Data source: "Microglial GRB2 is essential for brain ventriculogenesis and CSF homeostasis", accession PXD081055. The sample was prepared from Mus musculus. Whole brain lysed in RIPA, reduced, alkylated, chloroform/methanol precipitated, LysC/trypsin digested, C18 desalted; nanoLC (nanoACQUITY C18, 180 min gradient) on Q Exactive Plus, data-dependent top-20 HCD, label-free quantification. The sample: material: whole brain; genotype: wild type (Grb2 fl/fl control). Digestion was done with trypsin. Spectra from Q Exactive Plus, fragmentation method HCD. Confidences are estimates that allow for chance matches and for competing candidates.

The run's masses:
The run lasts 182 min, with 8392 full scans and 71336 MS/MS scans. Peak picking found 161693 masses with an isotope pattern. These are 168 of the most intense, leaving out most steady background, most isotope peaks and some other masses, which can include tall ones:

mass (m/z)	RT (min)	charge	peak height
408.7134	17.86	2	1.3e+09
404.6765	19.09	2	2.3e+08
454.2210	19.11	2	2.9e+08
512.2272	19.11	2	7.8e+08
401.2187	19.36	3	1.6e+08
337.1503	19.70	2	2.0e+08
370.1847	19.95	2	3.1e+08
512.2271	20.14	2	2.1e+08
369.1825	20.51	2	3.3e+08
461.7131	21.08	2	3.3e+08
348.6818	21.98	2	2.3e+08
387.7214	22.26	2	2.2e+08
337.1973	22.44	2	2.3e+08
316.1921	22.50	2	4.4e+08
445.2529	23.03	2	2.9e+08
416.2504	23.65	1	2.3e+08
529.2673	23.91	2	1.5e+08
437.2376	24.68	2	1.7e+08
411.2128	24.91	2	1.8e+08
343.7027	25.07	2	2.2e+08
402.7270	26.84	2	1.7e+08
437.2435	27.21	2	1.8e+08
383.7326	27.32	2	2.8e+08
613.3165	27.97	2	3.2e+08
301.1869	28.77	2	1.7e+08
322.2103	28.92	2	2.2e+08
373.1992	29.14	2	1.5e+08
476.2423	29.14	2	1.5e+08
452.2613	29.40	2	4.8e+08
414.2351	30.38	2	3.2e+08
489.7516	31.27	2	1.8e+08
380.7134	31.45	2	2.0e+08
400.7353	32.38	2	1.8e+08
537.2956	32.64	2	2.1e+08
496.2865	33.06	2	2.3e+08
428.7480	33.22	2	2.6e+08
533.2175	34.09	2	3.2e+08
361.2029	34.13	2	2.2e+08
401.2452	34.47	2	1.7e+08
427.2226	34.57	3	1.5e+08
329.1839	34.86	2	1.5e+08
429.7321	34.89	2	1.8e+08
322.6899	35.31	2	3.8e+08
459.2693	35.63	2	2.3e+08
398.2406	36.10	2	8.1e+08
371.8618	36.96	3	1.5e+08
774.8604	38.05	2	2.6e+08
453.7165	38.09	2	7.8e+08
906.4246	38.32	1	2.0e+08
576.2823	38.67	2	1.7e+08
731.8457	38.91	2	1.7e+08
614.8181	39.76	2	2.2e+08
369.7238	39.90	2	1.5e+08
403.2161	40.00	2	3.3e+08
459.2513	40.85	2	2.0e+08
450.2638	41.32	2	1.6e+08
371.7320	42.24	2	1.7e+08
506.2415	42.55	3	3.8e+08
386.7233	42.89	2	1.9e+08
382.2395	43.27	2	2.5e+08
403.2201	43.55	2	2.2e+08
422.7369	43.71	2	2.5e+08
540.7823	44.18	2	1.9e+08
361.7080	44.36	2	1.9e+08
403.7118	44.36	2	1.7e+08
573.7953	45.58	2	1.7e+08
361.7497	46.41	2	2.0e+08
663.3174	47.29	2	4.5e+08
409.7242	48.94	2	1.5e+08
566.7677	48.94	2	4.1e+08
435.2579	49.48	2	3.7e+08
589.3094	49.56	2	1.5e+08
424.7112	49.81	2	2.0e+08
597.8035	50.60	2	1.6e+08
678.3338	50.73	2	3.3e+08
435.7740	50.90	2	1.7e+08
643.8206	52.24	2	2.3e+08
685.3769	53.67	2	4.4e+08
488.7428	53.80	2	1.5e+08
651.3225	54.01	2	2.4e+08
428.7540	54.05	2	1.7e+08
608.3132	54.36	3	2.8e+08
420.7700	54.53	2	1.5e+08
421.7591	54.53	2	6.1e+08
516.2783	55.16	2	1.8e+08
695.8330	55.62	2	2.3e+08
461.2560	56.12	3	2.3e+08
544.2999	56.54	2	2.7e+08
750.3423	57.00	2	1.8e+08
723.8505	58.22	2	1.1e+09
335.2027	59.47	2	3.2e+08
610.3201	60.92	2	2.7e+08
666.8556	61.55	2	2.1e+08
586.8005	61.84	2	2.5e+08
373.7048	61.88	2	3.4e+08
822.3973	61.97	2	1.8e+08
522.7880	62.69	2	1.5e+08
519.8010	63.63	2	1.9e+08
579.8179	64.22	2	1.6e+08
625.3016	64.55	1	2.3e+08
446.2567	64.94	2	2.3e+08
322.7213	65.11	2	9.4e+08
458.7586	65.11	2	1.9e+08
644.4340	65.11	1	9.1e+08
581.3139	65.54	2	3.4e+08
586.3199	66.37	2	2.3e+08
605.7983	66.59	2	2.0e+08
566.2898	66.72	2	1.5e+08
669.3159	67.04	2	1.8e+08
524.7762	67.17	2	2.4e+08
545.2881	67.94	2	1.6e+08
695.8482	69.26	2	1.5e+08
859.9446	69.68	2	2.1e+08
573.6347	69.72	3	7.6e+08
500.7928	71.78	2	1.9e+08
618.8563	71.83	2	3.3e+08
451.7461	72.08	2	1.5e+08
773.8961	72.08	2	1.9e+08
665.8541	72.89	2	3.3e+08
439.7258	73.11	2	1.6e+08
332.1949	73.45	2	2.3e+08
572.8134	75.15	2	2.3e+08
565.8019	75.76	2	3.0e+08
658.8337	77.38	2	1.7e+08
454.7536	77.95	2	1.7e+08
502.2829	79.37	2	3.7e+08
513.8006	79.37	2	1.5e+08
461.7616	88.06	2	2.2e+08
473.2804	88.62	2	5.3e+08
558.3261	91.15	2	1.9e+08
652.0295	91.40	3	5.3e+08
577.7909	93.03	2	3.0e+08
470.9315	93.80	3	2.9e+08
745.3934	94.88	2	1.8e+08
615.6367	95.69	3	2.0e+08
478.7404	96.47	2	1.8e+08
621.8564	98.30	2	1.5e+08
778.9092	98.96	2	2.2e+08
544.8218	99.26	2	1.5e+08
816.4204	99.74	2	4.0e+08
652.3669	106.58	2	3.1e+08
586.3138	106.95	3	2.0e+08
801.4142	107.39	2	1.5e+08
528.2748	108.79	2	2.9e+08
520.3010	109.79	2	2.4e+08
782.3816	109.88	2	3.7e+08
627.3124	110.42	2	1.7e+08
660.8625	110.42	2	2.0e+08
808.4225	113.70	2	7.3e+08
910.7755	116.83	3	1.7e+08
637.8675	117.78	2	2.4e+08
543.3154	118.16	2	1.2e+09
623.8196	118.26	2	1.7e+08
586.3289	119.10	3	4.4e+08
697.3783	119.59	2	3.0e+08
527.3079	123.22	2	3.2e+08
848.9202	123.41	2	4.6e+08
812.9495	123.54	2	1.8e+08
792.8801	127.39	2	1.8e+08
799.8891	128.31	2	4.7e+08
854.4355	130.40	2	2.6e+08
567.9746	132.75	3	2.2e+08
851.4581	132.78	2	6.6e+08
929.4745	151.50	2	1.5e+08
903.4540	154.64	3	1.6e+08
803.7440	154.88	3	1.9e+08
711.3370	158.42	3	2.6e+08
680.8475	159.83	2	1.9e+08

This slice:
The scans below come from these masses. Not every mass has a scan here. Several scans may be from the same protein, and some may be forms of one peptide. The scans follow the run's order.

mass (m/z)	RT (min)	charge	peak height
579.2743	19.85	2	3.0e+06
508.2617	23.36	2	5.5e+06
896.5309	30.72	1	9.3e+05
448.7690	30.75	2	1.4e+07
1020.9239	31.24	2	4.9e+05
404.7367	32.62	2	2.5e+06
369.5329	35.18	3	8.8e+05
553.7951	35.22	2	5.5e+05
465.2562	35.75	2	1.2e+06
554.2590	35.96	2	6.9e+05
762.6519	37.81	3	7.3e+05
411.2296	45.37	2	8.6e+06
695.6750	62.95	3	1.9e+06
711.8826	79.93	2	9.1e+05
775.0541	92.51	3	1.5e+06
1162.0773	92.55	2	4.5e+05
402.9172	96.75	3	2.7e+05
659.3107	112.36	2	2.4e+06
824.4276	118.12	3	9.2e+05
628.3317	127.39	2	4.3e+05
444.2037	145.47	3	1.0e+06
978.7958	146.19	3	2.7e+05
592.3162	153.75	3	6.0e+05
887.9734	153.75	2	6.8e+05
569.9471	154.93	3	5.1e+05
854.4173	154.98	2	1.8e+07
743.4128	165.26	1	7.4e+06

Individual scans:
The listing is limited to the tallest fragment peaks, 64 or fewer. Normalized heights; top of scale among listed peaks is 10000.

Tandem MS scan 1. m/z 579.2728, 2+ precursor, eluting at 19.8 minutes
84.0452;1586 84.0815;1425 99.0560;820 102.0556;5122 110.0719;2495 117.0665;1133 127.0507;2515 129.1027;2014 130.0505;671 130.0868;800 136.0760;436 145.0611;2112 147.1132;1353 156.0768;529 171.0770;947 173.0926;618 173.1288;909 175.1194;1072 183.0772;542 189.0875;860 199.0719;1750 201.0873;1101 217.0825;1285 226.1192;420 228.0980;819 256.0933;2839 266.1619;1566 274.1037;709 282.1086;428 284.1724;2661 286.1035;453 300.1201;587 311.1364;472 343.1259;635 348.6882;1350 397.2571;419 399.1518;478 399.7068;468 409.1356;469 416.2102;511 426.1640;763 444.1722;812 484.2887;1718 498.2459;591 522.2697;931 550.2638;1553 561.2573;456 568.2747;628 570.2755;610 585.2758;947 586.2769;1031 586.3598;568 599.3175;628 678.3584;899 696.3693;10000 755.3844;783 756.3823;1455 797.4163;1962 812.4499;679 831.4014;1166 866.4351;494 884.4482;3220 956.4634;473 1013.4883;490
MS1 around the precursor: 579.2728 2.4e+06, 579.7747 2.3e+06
Leading candidate: GSESTPDSLHK [99%]
Protein: Liprin-alpha-3 (Ppfia3, P60469)
Fragment assignments: 147.1132 -> y_1; 284.1724 -> y_2; 397.2571 -> y_3; 484.2887 -> y_4; 599.3175 -> y_5; 696.3693 -> y_6; 348.6882 -> y_6^2; 797.4163 -> y_7; 884.4482 -> y_8; 1013.4883 -> y_9; 145.0611 -> b_2; 274.1037 -> b_3; 129.1027 -> y_1-18; 130.0868 -> y_1-17; 266.1619 -> y_2-18; 678.3584 -> y_6-18; 866.4351 -> y_8-18; 498.2459 -> y_9-18^2; 127.0507 -> b_2-18; 256.0933 -> b_3-18; 343.1259 -> b_4-18; 444.1722 -> b_5-18; 117.0665 -> a_2; 570.2755 -> precursor-18^2; 171.0770 -> int ST-18; 189.0875 -> int ST; 199.0719 -> int SE-18; 217.0825 -> int SE; 282.1086 -> int PDS-18; 300.1201 -> int PDS; 550.2638 -> int PDSLH; 84.0452 -> imm(E-18); 84.0815 -> imm(K-17); 102.0556 -> imm(E); 110.0719 -> imm(H)

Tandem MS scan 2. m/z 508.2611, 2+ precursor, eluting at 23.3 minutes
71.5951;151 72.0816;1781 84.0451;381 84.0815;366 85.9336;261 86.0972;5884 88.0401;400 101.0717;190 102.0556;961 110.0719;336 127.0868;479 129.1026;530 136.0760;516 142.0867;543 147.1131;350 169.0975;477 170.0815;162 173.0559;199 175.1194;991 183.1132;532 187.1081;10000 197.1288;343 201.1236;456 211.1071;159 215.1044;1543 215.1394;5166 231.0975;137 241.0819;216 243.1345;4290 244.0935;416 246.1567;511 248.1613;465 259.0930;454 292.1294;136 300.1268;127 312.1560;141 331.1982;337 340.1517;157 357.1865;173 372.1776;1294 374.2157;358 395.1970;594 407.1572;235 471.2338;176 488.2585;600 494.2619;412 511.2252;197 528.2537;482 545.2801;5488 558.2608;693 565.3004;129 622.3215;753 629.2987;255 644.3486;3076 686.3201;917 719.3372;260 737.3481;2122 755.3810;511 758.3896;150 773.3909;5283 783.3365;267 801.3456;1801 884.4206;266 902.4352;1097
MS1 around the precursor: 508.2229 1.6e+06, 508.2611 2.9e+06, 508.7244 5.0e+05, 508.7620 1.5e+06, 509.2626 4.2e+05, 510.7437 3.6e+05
Leading candidate: LEEVGNQAR [99%]
Protein: Apolipoprotein E (Apoe, P08226)
Fragment assignments: 175.1194 -> y_1; 246.1567 -> y_2; 374.2157 -> y_3; 488.2585 -> y_4; 545.2801 -> y_5; 644.3486 -> y_6; 773.3909 -> y_7; 902.4352 -> y_8; 243.1345 -> b_2; 372.1776 -> b_3; 357.1865 -> y_3-17; 471.2338 -> y_4-17; 528.2537 -> y_5-17; 755.3810 -> y_7-18; 884.4206 -> y_8-18; 215.1394 -> a_2; 231.0975 -> int EE-28; 241.0819 -> int EE-18; 259.0930 -> int EE; 72.0816 -> imm(V); 84.0451 -> imm(E-18); 86.0972 -> imm(L/I); 101.0717 -> imm(Q); 102.0556 -> imm(E)
Another precursor seems to contribute: DVDGAYM[+15.9949]TK [z=2] - 147.1131 -> y_1; 215.1044 -> b_2; 248.1613 -> y_2; 395.1970 -> y_3; 558.2608 -> y_4; 629.2987 -> y_5; 686.3201 -> y_6; 801.3456 -> y_7

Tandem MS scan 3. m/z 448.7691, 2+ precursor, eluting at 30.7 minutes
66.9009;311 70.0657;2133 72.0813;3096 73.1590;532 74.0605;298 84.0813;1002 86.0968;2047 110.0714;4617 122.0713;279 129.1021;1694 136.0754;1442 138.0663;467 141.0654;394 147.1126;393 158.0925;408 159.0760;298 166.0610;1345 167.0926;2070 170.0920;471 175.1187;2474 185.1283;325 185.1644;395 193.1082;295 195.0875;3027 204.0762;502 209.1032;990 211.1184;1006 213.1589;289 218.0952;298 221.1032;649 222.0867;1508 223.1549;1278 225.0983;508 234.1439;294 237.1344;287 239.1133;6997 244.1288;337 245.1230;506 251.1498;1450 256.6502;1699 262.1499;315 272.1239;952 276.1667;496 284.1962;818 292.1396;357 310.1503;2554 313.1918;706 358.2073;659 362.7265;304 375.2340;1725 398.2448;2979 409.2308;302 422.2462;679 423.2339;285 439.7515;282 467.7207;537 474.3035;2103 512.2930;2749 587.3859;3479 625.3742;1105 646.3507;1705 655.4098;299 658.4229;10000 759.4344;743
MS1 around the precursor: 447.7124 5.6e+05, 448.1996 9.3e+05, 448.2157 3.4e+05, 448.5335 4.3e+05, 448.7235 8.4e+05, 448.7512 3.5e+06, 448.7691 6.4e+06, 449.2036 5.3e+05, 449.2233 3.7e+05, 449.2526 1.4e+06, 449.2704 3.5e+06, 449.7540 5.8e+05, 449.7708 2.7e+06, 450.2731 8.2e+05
Leading candidate: THAIVISR [99%]
Protein: Secernin-1 (Scrn1, Q9CZC8)
Fragment assignments: 175.1187 -> y_1; 262.1499 -> y_2; 375.2340 -> y_3; 474.3035 -> y_4; 587.3859 -> y_5; 658.4229 -> y_6; 398.2448 -> y_7^2; 239.1133 -> b_2; 310.1503 -> b_3; 423.2339 -> b_4; 158.0925 -> y_1-17; 245.1230 -> y_2-17; 358.2073 -> y_3-17; 221.1032 -> b_2-18; 292.1396 -> b_3-18; 74.0605 -> a_1; 211.1184 -> a_2; 185.1283 -> int AI; 185.1644 -> int IV-28; 209.1032 -> int HA; 213.1589 -> int IV; 284.1962 -> int AIV; 72.0813 -> imm(V); 86.0968 -> imm(L/I); 110.0714 -> imm(H)

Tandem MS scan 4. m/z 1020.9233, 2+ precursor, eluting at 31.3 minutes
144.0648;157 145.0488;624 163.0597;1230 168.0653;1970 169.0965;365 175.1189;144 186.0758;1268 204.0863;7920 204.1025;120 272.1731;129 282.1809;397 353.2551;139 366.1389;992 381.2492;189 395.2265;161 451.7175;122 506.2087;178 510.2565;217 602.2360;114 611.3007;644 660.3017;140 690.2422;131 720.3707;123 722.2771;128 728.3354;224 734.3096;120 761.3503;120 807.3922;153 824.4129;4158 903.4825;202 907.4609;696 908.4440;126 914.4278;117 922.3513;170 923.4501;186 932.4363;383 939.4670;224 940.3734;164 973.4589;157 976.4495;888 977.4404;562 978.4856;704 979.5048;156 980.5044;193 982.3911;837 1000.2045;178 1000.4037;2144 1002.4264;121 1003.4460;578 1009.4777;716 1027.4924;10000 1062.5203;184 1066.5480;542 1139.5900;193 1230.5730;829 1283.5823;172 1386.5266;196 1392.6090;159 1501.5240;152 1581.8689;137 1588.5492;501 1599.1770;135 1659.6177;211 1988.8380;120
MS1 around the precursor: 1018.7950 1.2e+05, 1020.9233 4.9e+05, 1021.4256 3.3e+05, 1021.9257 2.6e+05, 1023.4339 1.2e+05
Leading candidate: APLVASDSSSSGGSDSEDDEK at M+1 [75%]
Protein: Serine/threonine-protein phosphatase 6 regulatory subunit 2 (Ppp6r2, Q8R3Q2), if the peptide is right
Fragment assignments: 506.2087 -> y_4; 722.2771 -> y_6; 1386.5266 -> y_14; 1501.5240 -> y_15; 1588.5492 -> y_16; 1659.6177 -> y_17; 169.0965 -> b_2; 282.1809 -> b_3; 381.2492 -> b_4; 353.2551 -> a_4

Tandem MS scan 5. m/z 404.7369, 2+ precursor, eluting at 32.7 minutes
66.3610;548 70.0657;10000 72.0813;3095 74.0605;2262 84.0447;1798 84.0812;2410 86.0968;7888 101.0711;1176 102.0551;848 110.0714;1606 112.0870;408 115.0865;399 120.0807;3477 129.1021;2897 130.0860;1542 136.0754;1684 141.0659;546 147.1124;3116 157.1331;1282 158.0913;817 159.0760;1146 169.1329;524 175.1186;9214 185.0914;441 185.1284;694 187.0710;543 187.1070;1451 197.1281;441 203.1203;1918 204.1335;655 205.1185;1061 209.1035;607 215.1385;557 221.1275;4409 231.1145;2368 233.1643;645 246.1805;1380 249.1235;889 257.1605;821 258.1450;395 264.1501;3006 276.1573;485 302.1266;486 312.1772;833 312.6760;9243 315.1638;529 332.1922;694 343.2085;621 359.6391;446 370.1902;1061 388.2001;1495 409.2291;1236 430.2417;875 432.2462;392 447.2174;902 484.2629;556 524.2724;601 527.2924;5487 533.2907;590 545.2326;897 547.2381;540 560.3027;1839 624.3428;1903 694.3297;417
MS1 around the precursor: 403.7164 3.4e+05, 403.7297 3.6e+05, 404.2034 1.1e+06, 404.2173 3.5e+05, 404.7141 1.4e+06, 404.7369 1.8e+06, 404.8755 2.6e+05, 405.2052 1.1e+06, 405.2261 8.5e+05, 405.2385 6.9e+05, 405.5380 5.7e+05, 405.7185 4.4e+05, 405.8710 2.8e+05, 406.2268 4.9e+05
Leading candidate: LAPPSPAR [95%]
Protein: Liprin-alpha-3 (Ppfia3, P60469)
Fragment assignments: 175.1186 -> y_1; 343.2085 -> y_3; 430.2417 -> y_4; 527.2924 -> y_5; 264.1501 -> y_5^2; 624.3428 -> y_6; 312.6760 -> y_6^2; 185.1284 -> b_2; 158.0913 -> y_1-17; 157.1331 -> a_2; 185.0914 -> int PS; 70.0657 -> imm(P); 86.0968 -> imm(L/I); 112.0870 -> imm(R-17)

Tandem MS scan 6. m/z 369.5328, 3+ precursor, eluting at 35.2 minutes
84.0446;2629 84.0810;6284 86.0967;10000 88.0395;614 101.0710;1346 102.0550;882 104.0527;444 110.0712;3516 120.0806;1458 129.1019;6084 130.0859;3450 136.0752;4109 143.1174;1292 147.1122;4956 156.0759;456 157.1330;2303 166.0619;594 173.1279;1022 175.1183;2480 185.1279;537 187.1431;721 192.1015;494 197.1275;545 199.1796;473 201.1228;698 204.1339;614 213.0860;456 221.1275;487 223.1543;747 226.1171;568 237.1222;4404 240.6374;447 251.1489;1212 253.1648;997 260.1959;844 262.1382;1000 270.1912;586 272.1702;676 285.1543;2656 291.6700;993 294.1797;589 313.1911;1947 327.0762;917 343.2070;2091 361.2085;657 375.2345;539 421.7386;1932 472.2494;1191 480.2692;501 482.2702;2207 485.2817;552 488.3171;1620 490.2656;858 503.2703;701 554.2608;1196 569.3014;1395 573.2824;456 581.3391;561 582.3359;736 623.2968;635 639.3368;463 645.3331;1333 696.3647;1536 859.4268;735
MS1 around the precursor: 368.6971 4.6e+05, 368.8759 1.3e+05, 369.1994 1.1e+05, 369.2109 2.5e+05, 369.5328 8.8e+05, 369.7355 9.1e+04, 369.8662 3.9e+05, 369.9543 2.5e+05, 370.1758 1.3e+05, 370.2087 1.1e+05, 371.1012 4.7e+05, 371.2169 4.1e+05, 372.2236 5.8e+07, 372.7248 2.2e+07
Leading candidate: TYLRPDVDK [99%]
Protein: Double C2-like domain-containing protein alpha (Doc2a, Q7TNF0)
Fragment assignments: 147.1122 -> y_1; 262.1382 -> y_2; 361.2085 -> y_3; 573.2824 -> y_5; 421.7386 -> y_7^2; 503.2703 -> y_8^2; 129.1019 -> y_1-18; 130.0859 -> y_1-17; 237.1222 -> a_2; 482.2702 -> int LRPD; 84.0810 -> imm(K-17); 86.0967 -> imm(L/I); 88.0395 -> imm(D); 136.0752 -> imm(Y)

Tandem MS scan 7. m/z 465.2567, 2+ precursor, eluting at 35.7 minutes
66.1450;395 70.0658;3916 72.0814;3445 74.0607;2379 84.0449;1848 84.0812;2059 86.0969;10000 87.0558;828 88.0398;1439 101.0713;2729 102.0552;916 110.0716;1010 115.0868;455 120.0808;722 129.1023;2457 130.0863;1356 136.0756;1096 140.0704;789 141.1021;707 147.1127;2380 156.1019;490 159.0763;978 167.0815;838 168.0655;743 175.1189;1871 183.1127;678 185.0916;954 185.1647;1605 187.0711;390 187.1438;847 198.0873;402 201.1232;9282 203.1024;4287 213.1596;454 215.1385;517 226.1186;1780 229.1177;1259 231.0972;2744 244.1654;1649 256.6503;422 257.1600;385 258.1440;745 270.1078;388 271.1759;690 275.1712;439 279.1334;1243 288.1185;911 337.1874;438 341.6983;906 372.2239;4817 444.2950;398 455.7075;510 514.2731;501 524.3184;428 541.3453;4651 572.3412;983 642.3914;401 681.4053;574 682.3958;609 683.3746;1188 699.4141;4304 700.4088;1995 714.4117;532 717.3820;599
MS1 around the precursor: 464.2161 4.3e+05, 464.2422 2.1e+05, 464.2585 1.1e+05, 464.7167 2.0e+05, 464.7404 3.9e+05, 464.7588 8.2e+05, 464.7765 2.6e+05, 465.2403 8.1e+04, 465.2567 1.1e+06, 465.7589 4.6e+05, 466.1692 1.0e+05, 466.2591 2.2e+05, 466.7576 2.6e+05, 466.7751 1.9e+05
Leading candidate: TEGTPGLVR [99%]
Protein: E3 ubiquitin-protein ligase HECW2 (Hecw2, Q6I6G8)
Fragment assignments: 175.1189 -> y_1; 444.2950 -> y_4; 541.3453 -> y_5; 271.1759 -> y_5^2; 642.3914 -> y_6; 699.4141 -> y_7; 231.0972 -> b_2; 288.1185 -> b_3; 257.1600 -> y_2-17; 524.3184 -> y_5-17; 681.4053 -> y_7-18; 341.6983 -> y_7-17^2; 270.1078 -> b_3-18; 74.0607 -> a_1; 203.1024 -> a_2; 159.0763 -> int GT; 185.1647 -> int LV-28; 187.0711 -> int EG; 213.1596 -> int LV; 70.0658 -> imm(P); 72.0814 -> imm(V); 84.0449 -> imm(E-18); 86.0969 -> imm(L/I); 102.0552 -> imm(E)

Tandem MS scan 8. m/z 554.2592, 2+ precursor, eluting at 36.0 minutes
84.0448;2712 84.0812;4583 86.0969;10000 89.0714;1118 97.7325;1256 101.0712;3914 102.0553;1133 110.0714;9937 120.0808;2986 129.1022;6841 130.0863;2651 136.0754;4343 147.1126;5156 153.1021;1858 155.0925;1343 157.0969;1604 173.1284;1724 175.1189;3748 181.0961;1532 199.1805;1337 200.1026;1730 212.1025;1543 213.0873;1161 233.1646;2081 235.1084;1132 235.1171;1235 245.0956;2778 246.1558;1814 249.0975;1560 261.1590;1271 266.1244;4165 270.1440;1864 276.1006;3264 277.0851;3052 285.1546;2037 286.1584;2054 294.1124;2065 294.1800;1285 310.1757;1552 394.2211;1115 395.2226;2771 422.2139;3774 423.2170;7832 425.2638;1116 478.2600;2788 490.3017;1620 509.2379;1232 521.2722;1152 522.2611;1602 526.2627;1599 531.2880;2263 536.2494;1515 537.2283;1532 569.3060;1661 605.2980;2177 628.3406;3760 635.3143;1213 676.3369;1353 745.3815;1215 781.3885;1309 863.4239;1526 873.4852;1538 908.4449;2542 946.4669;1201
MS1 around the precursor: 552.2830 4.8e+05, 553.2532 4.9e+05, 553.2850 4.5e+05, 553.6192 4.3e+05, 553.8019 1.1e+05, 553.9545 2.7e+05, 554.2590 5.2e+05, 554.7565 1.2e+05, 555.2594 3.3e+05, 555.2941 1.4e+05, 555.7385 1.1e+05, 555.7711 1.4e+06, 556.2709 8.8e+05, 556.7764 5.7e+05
Leading candidate: PM[+15.9949]IDNPNYK [75%]
Protein: Calnexin (Canx, P35564), if the peptide is right
Fragment assignments: 147.1126 -> y_1; 310.1757 -> y_2; 521.2722 -> y_4; 635.3143 -> y_5; 863.4239 -> y_7; 245.0956 -> b_2; 129.1022 -> y_1-18; 130.0863 -> y_1-17; 946.4669 -> y_8-64; 181.0961 -> b_2-64; 294.1800 -> b_3-64; 522.2611 -> precursor-64^2; 84.0812 -> imm(K-17); 86.0969 -> imm(L/I); 136.0754 -> imm(Y)

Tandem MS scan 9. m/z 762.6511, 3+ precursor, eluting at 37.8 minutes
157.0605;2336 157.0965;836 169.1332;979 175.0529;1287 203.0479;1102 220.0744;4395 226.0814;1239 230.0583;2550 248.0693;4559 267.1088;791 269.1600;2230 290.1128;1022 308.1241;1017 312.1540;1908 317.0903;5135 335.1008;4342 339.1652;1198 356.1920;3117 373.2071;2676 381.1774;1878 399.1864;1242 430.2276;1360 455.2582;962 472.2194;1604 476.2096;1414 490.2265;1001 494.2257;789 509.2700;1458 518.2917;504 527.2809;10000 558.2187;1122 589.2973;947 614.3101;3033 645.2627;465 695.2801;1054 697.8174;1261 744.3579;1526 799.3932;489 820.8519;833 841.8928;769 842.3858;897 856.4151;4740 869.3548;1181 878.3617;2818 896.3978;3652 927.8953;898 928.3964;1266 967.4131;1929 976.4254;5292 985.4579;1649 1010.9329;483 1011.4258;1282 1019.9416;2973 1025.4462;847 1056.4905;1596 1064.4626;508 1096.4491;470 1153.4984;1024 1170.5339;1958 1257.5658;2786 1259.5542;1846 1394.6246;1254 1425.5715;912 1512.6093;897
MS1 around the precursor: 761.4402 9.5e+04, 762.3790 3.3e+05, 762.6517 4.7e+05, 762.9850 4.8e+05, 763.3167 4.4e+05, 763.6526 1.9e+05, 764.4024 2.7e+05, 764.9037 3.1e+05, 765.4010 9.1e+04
Leading candidate: C[+57.0215]SSPVDMDHSNAEGGQSPGPEK [99%]
Protein: Serine/threonine-protein phosphatase 6 regulatory subunit 2 (Ppp6r2, Q8R3Q2)
Fragment assignments: 373.2071 -> y_3; 430.2276 -> y_4; 527.2809 -> y_5; 614.3101 -> y_6; 799.3932 -> y_8; 856.4151 -> y_9; 985.4579 -> y_10; 1056.4905 -> y_11; 1170.5339 -> y_12; 1257.5658 -> y_13; 1394.6246 -> y_14; 697.8174 -> y_14^2; 820.8519 -> y_16^2; 878.3617 -> y_17^2; 927.8953 -> y_18^2; 976.4254 -> y_19^2; 1019.9416 -> y_20^2; 248.0693 -> b_2; 335.1008 -> b_3; 509.2700 -> y_5-18; 1153.4984 -> y_12-17; 869.3548 -> y_17-18^2; 967.4131 -> y_19-18^2; 1010.9329 -> y_20-18^2; 1011.4258 -> y_20-17^2; 230.0583 -> b_2-18; 317.0903 -> b_3-18; 220.0744 -> a_2; 312.1540 -> int PVD; 339.1652 -> int SPGP; 381.1774 -> int PGPE; 399.1864 -> int SPVD; 558.2187 -> int PVDMD; 695.2801 -> int PVDMDH; 928.3964 -> y_18^2 iso1

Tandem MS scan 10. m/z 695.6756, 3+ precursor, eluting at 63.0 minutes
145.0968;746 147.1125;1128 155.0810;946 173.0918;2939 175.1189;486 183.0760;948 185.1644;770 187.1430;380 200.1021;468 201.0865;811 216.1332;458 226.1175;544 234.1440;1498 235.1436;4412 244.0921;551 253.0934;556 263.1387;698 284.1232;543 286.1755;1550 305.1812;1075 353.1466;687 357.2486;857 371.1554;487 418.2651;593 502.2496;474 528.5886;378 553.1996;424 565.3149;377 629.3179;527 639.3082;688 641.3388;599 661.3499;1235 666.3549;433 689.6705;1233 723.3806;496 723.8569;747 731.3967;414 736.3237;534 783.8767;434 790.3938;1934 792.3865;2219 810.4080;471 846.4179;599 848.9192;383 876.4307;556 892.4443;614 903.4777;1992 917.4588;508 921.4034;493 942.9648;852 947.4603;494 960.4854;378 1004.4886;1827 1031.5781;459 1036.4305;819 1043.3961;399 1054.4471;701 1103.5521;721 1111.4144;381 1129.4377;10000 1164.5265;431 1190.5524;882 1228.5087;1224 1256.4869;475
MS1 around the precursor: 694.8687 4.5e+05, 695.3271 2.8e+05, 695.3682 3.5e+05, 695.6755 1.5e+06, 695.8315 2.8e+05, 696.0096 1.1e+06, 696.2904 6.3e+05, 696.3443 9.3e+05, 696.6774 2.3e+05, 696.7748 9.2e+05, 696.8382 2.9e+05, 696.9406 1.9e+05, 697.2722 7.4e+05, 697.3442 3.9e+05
Leading candidate: EATSLHDANDKLENELASK [99%]
Protein: Liprin-alpha-3 (Ppfia3, P60469)
Fragment assignments: 147.1125 -> y_1; 234.1440 -> y_2; 305.1812 -> y_3; 418.2651 -> y_4; 661.3499 -> y_6; 790.3938 -> y_7; 903.4777 -> y_8; 1031.5781 -> y_9; 723.8569 -> y_13^2; 792.3865 -> y_14^2; 848.9192 -> y_15^2; 892.4443 -> y_16^2; 942.9648 -> y_17^2; 201.0865 -> b_2; 502.2496 -> b_5; 639.3082 -> b_6; 1054.4471 -> b_10; 216.1332 -> y_2-18; 783.8767 -> y_14-17^2; 183.0760 -> b_2-18; 284.1232 -> b_3-18; 371.1554 -> b_4-18; 736.3237 -> b_7-18; 921.4034 -> b_9-18; 1036.4305 -> b_10-18; 1164.5265 -> b_11-18; 173.0918 -> a_2; 689.6705 -> precursor-18^3; 244.0921 -> int EN; 253.0934 -> int HD

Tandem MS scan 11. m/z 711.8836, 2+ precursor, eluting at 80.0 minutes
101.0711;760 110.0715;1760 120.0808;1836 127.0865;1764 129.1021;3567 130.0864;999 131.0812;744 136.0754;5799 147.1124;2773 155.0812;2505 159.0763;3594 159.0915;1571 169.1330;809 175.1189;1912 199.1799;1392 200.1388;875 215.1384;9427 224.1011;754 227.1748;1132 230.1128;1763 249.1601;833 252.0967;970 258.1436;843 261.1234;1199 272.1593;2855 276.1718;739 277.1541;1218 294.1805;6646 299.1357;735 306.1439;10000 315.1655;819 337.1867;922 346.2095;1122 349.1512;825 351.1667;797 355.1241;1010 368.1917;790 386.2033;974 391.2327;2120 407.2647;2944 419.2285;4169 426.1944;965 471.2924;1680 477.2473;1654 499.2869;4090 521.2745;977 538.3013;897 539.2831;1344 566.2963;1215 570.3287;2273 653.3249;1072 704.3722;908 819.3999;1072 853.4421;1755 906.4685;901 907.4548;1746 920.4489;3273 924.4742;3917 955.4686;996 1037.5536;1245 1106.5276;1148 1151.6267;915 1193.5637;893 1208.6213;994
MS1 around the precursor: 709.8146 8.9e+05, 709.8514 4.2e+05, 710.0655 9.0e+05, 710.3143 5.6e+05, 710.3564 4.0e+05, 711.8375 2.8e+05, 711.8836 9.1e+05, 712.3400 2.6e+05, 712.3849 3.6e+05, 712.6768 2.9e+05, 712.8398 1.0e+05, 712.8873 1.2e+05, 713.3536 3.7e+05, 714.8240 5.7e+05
Leading candidate: KADALPEGAALNGPV [99%]
Protein: Serine/threonine-protein phosphatase 6 regulatory subunit 2 (Ppp6r2, Q8R3Q2)
Fragment assignments: 215.1384 -> y_2; 272.1593 -> y_3; 570.3287 -> y_6; 200.1388 -> b_2; 315.1655 -> b_3; 386.2033 -> b_4; 499.2869 -> b_5; 853.4421 -> b_9; 924.4742 -> b_10; 1037.5536 -> b_11; 1208.6213 -> b_13; 368.1917 -> b_4-18; 906.4685 -> b_10-18; 907.4548 -> b_10-17; 471.2924 -> a_5; 426.1944 -> int PEGAA; 539.2831 -> int PEGAAL

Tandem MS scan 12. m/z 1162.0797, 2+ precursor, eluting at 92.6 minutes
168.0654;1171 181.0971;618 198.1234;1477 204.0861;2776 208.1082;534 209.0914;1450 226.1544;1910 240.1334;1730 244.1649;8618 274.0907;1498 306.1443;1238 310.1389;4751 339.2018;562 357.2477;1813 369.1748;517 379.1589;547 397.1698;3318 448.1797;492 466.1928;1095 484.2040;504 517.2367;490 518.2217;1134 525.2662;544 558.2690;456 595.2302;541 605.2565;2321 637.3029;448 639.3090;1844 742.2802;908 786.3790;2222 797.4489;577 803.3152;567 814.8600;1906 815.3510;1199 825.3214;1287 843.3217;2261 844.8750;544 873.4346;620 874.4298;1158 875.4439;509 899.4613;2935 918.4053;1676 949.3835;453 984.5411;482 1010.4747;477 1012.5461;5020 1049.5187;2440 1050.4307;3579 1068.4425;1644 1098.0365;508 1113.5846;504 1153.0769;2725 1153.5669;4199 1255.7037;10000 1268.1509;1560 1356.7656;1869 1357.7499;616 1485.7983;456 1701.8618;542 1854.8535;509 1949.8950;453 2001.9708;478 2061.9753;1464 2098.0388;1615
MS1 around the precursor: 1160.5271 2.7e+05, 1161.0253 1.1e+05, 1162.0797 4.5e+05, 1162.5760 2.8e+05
Leading candidate: QPPPDSSEETPPTTQNFIIPK [90%]
Protein: Serine/threonine-protein phosphatase 2A activator (Ptpa, P58389)
Fragment assignments: 244.1649 -> y_2; 357.2477 -> y_3; 1255.7037 -> y_11; 1356.7656 -> y_12; 1485.7983 -> y_13; 1701.8618 -> y_15; 2098.0388 -> y_19; 1049.5187 -> y_19^2; 1098.0365 -> y_20^2; 1068.4425 -> b_10; 226.1544 -> y_2-18; 208.1082 -> b_2-18; 209.0914 -> b_2-17; 306.1443 -> b_3-17; 517.2367 -> b_5-18; 518.2217 -> b_5-17; 605.2565 -> b_6-17; 949.3835 -> b_9-18; 1050.4307 -> b_10-18; 1949.8950 -> b_18-17; 2061.9753 -> b_19-18; 198.1234 -> a_2; 1153.0769 -> precursor-18^2; 1153.5669 -> precursor-17^2; 310.1389 -> int PPD; 397.1698 -> int PPDS; 484.2040 -> int PPDSS; 525.2662 -> int PPTTQ; 639.3090 -> int PPTTQN

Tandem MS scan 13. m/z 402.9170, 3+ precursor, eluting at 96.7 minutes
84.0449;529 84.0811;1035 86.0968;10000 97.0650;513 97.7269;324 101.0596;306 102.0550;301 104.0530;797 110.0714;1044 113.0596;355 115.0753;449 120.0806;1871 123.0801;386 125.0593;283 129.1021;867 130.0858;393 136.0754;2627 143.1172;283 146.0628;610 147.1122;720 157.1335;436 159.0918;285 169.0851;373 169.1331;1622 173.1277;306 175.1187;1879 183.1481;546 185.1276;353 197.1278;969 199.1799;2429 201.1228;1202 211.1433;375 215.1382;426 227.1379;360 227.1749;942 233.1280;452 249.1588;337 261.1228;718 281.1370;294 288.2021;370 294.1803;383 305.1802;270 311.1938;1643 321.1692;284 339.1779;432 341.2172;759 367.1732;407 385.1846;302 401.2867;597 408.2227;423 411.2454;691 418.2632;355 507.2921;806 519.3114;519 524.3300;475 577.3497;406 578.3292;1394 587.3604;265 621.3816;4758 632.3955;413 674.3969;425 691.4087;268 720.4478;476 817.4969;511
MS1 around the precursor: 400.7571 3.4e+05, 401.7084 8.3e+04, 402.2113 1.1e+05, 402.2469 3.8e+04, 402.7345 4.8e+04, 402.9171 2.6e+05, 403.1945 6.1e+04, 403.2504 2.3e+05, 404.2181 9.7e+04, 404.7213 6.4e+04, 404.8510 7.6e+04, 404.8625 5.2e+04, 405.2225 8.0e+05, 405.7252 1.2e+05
Leading candidate: LLYPVPLVHR [99%]
Protein: Kinesin-like protein KIF1A (Kif1a, P33173)
Fragment assignments: 175.1187 -> y_1; 411.2454 -> y_3; 524.3300 -> y_4; 621.3816 -> y_5; 311.1938 -> y_5^2; 720.4478 -> y_6; 817.4969 -> y_7; 227.1749 -> b_2; 199.1799 -> a_2; 169.1331 -> int PV-28; 183.1481 -> int PL-28; 197.1278 -> int PV; 211.1433 -> int PL; 233.1280 -> int YP-28; 261.1228 -> int YP; 294.1803 -> int PVP; 86.0968 -> imm(L/I); 110.0714 -> imm(H); 136.0754 -> imm(Y)

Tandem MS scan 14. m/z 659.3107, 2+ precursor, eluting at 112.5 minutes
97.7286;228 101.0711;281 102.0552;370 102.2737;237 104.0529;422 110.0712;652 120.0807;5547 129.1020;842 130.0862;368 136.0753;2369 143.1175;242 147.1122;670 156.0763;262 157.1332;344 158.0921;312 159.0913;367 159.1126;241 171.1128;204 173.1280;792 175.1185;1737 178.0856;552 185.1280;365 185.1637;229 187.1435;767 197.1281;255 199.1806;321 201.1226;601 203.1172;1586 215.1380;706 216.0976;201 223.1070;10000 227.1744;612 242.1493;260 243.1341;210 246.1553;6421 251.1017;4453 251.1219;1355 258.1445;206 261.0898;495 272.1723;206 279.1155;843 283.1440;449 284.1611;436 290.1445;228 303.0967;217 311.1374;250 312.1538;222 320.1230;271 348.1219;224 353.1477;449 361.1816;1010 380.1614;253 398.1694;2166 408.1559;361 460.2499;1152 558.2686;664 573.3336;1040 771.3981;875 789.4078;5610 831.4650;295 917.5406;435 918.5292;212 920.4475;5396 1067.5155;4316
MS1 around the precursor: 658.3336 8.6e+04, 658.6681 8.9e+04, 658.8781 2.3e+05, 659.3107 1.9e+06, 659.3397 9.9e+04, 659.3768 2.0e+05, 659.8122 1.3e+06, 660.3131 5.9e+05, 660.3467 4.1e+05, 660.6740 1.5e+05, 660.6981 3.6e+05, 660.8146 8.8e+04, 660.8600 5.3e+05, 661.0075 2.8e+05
Leading candidate: SYFMESLVDAR [99%]
Protein: Liprin-alpha-3 (Ppfia3, P60469)
Fragment assignments: 175.1185 -> y_1; 246.1553 -> y_2; 361.1816 -> y_3; 460.2499 -> y_4; 573.3336 -> y_5; 789.4078 -> y_7; 920.4475 -> y_8; 1067.5155 -> y_9; 251.1017 -> b_2; 398.1694 -> b_3; 158.0921 -> y_1-17; 771.3981 -> y_7-18; 380.1614 -> b_3-18; 223.1070 -> a_2; 173.1280 -> int SL-28; 201.1226 -> int SL; 251.1219 -> int FM-28; 261.0898 -> int ME; 279.1155 -> int FM; 283.1440 -> int YF-28; 311.1374 -> int YF; 348.1219 -> int MES; 408.1559 -> int FME; 102.0552 -> imm(E); 104.0529 -> imm(M); 120.0807 -> imm(F); 136.0753 -> imm(Y)

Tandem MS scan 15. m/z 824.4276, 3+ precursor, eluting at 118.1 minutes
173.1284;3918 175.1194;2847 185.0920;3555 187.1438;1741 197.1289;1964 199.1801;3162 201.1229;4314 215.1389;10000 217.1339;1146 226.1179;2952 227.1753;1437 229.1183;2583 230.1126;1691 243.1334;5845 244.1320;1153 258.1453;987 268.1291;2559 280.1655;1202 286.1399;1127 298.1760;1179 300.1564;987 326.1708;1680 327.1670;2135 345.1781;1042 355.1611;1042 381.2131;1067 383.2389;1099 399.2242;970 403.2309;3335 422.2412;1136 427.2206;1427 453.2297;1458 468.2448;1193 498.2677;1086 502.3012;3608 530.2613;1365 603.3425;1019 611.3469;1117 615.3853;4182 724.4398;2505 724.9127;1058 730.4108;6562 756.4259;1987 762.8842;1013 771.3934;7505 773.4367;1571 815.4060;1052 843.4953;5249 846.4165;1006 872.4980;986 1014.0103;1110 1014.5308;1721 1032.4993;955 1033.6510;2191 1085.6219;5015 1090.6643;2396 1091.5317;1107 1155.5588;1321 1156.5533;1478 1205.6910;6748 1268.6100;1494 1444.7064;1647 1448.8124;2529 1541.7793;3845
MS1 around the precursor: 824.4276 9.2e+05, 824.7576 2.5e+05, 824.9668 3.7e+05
Leading candidate: LETTPSITSPPENTMVTHLFQK [90%]
Protein: Serine/threonine-protein phosphatase 6 regulatory subunit 2 (Ppp6r2, Q8R3Q2)
Fragment assignments: 422.2412 -> y_3; 773.4367 -> y_6; 872.4980 -> y_7; 1444.7064 -> y_12; 1541.7793 -> y_13; 771.3934 -> y_13^2; 1014.0103 -> y_18^2; 243.1334 -> b_2; 258.1453 -> y_2-17; 762.8842 -> y_13-17^2; 326.1708 -> b_3-18; 427.2206 -> b_4-18; 215.1389 -> a_2; 268.1291 -> int TPS-18; 280.1655 -> int PSI-18; 286.1399 -> int TPS; 298.1760 -> int PSI; 300.1564 -> int TTP; 399.2242 -> int TPSI

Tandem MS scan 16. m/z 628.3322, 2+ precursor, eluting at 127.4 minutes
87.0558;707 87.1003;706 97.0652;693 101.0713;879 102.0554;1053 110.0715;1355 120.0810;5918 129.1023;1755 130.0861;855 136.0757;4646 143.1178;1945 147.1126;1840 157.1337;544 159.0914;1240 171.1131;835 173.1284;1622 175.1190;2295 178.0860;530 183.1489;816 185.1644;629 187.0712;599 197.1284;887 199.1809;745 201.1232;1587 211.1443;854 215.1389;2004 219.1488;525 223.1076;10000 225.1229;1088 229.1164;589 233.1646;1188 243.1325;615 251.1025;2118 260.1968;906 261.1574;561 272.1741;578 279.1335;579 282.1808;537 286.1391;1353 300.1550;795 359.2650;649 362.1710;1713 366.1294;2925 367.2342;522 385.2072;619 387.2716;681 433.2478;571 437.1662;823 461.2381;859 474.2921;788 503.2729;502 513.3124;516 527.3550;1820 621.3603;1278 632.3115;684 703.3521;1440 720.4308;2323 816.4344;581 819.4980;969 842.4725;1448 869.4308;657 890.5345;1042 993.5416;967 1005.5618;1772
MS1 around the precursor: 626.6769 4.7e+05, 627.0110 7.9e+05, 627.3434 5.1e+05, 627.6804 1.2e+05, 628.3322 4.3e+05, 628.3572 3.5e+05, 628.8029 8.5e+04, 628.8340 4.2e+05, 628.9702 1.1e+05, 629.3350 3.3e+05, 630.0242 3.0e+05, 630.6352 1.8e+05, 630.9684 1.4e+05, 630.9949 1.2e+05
Leading candidate: SYDAVVFDVLK [99%]
Protein: Ras-specific guanine nucleotide-releasing factor RalGPS1 (Ralgps1, A2AR50)
Fragment assignments: 147.1126 -> y_1; 260.1968 -> y_2; 359.2650 -> y_3; 474.2921 -> y_4; 621.3603 -> y_5; 720.4308 -> y_6; 819.4980 -> y_7; 890.5345 -> y_8; 1005.5618 -> y_9; 251.1025 -> b_2; 366.1294 -> b_3; 437.1662 -> b_4; 129.1023 -> y_1-18; 130.0861 -> y_1-17; 223.1076 -> a_2; 143.1178 -> int AV-28; 171.1131 -> int AV; 187.0712 -> int DA; 286.1391 -> int DAV; 362.1710 -> int VFD; 385.2072 -> int DAVV; 461.2381 -> int VVFD; 120.0810 -> imm(F); 136.0757 -> imm(Y)

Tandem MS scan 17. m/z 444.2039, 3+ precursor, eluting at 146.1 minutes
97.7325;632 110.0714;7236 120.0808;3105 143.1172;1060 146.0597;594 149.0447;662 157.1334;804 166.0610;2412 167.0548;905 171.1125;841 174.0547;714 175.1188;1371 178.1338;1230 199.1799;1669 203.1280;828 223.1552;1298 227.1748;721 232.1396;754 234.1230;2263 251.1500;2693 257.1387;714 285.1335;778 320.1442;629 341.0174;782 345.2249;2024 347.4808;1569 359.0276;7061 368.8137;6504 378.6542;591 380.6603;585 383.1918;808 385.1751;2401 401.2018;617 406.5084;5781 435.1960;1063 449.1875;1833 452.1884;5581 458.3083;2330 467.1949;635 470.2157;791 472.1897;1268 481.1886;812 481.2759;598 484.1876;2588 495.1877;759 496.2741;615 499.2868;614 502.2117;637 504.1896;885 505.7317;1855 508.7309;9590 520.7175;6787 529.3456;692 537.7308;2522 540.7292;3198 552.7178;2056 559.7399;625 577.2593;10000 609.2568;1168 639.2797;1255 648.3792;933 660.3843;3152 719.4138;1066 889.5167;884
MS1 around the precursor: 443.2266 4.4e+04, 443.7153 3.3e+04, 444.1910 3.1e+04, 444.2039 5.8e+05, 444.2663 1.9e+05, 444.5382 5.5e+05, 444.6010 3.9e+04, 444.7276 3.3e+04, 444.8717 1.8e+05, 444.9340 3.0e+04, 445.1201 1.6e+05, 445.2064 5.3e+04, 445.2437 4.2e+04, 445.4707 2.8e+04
Leading candidate: no reliable match

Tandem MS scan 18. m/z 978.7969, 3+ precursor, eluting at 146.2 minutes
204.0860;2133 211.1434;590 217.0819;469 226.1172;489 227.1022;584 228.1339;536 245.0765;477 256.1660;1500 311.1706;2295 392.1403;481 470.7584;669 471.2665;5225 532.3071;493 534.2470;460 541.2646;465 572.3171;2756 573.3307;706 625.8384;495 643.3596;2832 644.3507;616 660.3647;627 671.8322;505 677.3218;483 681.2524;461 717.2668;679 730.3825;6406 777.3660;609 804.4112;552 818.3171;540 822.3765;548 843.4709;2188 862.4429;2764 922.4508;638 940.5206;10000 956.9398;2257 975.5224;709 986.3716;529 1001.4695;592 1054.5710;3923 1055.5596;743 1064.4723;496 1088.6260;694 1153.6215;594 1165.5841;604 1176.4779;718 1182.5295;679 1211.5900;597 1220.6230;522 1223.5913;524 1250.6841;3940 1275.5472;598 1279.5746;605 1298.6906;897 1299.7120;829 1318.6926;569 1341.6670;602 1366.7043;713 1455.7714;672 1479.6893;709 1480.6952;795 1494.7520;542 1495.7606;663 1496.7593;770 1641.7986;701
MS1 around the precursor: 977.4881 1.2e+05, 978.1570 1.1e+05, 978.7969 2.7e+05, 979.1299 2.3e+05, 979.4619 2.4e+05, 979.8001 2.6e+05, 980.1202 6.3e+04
Leading candidate: SESDSAGTTWTAVFDEPVNPLSATPGAAR [90%]
Protein: Serine/threonine-protein phosphatase 6 regulatory subunit 2 (Ppp6r2, Q8R3Q2)
Fragment assignments: 471.2665 -> y_5; 572.3171 -> y_6; 643.3596 -> y_7; 730.3825 -> y_8; 843.4709 -> y_9; 940.5206 -> y_10; 470.7584 -> y_10^2; 1054.5710 -> y_11; 1153.6215 -> y_12; 1250.6841 -> y_13; 625.8384 -> y_13^2; 1494.7520 -> y_15; 1641.7986 -> y_16; 217.0819 -> b_2; 862.4429 -> y_17-17^2; 717.2668 -> b_8-18; 818.3171 -> b_9-18; 1176.4779 -> b_12-18; 1275.5472 -> b_13-18; 211.1434 -> int PL; 226.1172 -> int PGA; 227.1022 -> int EP; 245.0765 -> int DE; 311.1706 -> int PVN; 1495.7606 -> y_15 iso1; 1496.7593 -> y_15 iso2

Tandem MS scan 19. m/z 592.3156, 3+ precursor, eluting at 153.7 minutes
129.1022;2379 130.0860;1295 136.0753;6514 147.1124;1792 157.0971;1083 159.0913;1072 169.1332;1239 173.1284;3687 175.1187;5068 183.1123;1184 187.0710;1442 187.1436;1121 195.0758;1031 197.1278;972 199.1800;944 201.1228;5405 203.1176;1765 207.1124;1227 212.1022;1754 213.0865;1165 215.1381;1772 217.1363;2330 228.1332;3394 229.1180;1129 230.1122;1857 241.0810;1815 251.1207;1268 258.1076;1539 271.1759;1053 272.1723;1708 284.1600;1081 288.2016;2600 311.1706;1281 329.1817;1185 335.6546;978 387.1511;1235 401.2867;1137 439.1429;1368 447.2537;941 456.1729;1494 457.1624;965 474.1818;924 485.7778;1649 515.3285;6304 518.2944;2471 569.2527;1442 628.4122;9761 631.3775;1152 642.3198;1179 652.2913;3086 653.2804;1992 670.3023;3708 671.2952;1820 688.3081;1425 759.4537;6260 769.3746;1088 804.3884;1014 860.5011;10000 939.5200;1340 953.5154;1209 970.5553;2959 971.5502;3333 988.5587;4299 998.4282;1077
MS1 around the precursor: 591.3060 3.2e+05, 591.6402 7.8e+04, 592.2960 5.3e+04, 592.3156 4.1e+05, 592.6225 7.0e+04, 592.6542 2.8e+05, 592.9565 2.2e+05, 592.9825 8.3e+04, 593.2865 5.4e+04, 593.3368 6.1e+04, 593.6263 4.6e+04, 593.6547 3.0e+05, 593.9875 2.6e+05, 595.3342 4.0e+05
Leading candidate: QEESITVQTMINILR [99%]
Protein: Secernin-1 (Scrn1, Q9CZC8)
Fragment assignments: 175.1187 -> y_1; 288.2016 -> y_2; 401.2867 -> y_3; 515.3285 -> y_4; 628.4122 -> y_5; 759.4537 -> y_6; 860.5011 -> y_7; 988.5587 -> y_8; 258.1076 -> b_2; 387.1511 -> b_3; 474.1818 -> b_4; 688.3081 -> b_6; 271.1759 -> y_2-17; 970.5553 -> y_8-18; 485.7778 -> y_8-18^2; 241.0810 -> b_2-17; 456.1729 -> b_4-18; 569.2527 -> b_5-18; 670.3023 -> b_6-18; 769.3746 -> b_7-18; 230.1122 -> a_2; 173.1284 -> int SI-28; 183.1123 -> int SI-18; 187.1436 -> int IT-28; 197.1278 -> int IT-18; 201.1228 -> int SI; 215.1381 -> int IT; 228.1332 -> int VQ; 311.1706 -> int TVQ-18; 329.1817 -> int TVQ; 971.5502 -> y_8-18 iso1

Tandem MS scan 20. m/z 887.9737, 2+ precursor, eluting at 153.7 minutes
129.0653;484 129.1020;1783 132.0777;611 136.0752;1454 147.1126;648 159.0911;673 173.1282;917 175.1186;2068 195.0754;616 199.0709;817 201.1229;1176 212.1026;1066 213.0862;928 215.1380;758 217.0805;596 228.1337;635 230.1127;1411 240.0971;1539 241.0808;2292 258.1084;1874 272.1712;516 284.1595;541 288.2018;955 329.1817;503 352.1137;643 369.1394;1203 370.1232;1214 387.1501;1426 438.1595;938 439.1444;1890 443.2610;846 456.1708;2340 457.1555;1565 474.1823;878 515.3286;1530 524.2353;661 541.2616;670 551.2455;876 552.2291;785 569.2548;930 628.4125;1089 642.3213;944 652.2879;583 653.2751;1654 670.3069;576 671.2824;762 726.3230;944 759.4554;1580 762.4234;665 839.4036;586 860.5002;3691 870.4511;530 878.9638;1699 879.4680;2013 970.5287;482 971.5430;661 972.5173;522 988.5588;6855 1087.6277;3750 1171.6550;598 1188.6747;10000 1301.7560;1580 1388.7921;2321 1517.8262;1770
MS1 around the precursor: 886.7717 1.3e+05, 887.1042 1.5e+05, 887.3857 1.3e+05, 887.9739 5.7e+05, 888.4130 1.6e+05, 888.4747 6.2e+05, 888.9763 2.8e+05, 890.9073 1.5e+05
The same neutral mass as scan 19, at another charge and at about the same time. Shared peaks include scan 19's b_4, y_1, y_2, y_4, y_5, y_6, y_7 and y_8.
Leading candidate: QEESITVQTMINILR [99%]
Protein: Secernin-1 (Scrn1, Q9CZC8)
Fragment assignments: 175.1186 -> y_1; 288.2018 -> y_2; 515.3286 -> y_4; 628.4125 -> y_5; 759.4554 -> y_6; 860.5002 -> y_7; 988.5588 -> y_8; 1087.6277 -> y_9; 1188.6747 -> y_10; 1301.7560 -> y_11; 1388.7921 -> y_12; 1517.8262 -> y_13; 258.1084 -> b_2; 387.1501 -> b_3; 474.1823 -> b_4; 1171.6550 -> y_10-17; 240.0971 -> b_2-18; 241.0808 -> b_2-17; 369.1394 -> b_3-18; 370.1232 -> b_3-17; 456.1708 -> b_4-18; 457.1555 -> b_4-17; 569.2548 -> b_5-18; 670.3069 -> b_6-18; 671.2824 -> b_6-17; 230.1127 -> a_2; 878.9638 -> precursor-18^2; 173.1282 -> int SI-28; 199.0709 -> int ES-18; 201.1229 -> int SI; 215.1380 -> int IT; 217.0805 -> int ES; 228.1337 -> int VQ; 329.1817 -> int TVQ; 879.4680 -> precursor-18^2 iso1

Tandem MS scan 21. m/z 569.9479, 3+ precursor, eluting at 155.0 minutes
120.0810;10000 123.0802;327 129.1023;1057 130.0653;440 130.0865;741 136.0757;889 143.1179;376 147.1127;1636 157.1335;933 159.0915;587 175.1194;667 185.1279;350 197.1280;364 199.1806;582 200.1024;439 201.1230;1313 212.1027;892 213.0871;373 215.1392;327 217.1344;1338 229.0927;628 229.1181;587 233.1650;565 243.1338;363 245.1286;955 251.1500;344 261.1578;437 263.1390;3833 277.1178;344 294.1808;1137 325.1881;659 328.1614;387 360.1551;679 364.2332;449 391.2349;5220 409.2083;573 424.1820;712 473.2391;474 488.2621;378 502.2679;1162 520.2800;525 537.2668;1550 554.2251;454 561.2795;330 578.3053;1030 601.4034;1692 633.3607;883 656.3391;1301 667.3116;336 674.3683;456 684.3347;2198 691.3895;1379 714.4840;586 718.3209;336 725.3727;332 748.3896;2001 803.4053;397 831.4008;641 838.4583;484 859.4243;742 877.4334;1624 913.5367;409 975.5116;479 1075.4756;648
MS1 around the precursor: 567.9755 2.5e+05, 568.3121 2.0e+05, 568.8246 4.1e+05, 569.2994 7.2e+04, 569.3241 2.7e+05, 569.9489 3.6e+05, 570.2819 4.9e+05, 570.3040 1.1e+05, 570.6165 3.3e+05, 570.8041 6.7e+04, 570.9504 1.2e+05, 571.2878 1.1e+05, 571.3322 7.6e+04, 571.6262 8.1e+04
Leading candidate: IPNPDFFEDLEPFK [99%]
Protein: Calnexin (Canx, P35564)
Fragment assignments: 147.1127 -> y_1; 294.1808 -> y_2; 391.2349 -> y_3; 520.2800 -> y_4; 633.3607 -> y_5; 748.3896 -> y_6; 877.4334 -> y_7; 325.1881 -> b_3; 537.2668 -> b_5; 684.3347 -> b_6; 831.4008 -> b_7; 1075.4756 -> b_9; 129.1023 -> y_1-18; 130.0865 -> y_1-17; 502.2679 -> y_4-18; 859.4243 -> y_7-18; 667.3116 -> b_6-17; 656.3391 -> a_6; 803.4053 -> a_7; 201.1230 -> int DL-28; 212.1027 -> int PN; 213.0871 -> int PD; 215.1392 -> int LE-28; 217.1344 -> int PF-28; 229.1181 -> int DL; 243.1338 -> int LE; 245.1286 -> int PF; 277.1178 -> int FE; 360.1551 -> int PDF; 424.1820 -> int PNPD; 718.3209 -> int PNPDFF; 120.0810 -> imm(F)

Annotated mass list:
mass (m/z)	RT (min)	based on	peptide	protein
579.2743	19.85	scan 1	GSESTPDSLHK	Ppfia3
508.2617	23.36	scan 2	LEEVGNQAR	Apoe
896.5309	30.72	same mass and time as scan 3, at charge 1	THAIVISR	Scrn1
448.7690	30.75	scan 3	THAIVISR	Scrn1
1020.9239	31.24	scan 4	APLVASDSSSSGGSDSEDDEK at M+1 (uncertain)	Ppp6r2, if the peptide is right
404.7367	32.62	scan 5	LAPPSPAR	Ppfia3
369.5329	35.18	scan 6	TYLRPDVDK	Doc2a
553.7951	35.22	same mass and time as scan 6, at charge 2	TYLRPDVDK	Doc2a
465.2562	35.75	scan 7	TEGTPGLVR	Hecw2
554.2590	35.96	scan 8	PM[+15.9949]IDNPNYK (uncertain)	Canx, if the peptide is right
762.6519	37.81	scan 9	C[+57.0215]SSPVDMDHSNAEGGQSPGPEK	Ppp6r2
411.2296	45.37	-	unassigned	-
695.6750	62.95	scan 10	EATSLHDANDKLENELASK	Ppfia3
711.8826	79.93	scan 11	KADALPEGAALNGPV	Ppp6r2
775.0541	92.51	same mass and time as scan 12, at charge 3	QPPPDSSEETPPTTQNFIIPK	Ptpa
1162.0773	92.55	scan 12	QPPPDSSEETPPTTQNFIIPK	Ptpa
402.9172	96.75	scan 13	LLYPVPLVHR	Kif1a
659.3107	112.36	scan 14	SYFMESLVDAR	Ppfia3
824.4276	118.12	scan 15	LETTPSITSPPENTMVTHLFQK	Ppp6r2
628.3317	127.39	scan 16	SYDAVVFDVLK	Ralgps1
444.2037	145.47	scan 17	unassigned	-
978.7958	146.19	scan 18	SESDSAGTTWTAVFDEPVNPLSATPGAAR	Ppp6r2
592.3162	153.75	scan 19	QEESITVQTMINILR	Scrn1
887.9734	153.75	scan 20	QEESITVQTMINILR	Scrn1
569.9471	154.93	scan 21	IPNPDFFEDLEPFK	Canx
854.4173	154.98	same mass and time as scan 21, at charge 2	IPNPDFFEDLEPFK	Canx
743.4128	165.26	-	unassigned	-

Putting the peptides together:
- Scans 1, 5, 10 and 14: 4 peptides of Liprin-alpha-3 (Ppfia3, P60469). These scans cover residues 318-336, 679-686, 746-756 and 972-982 of its 1194 residues.
- Scans 3, 19 and 20: 2 peptides of Secernin-1 (Scrn1, Q9CZC8). These scans cover residues 65-72 and 245-259 of its 414 residues.
- Scans 9, 11, 15 and 18: 4 peptides of Serine/threonine-protein phosphatase 6 regulatory subunit 2 (Ppp6r2, Q8R3Q2). These scans cover residues 430-451, 679-707, 744-765 and 909-923 of its 923 residues. Scan 4 may belong here too.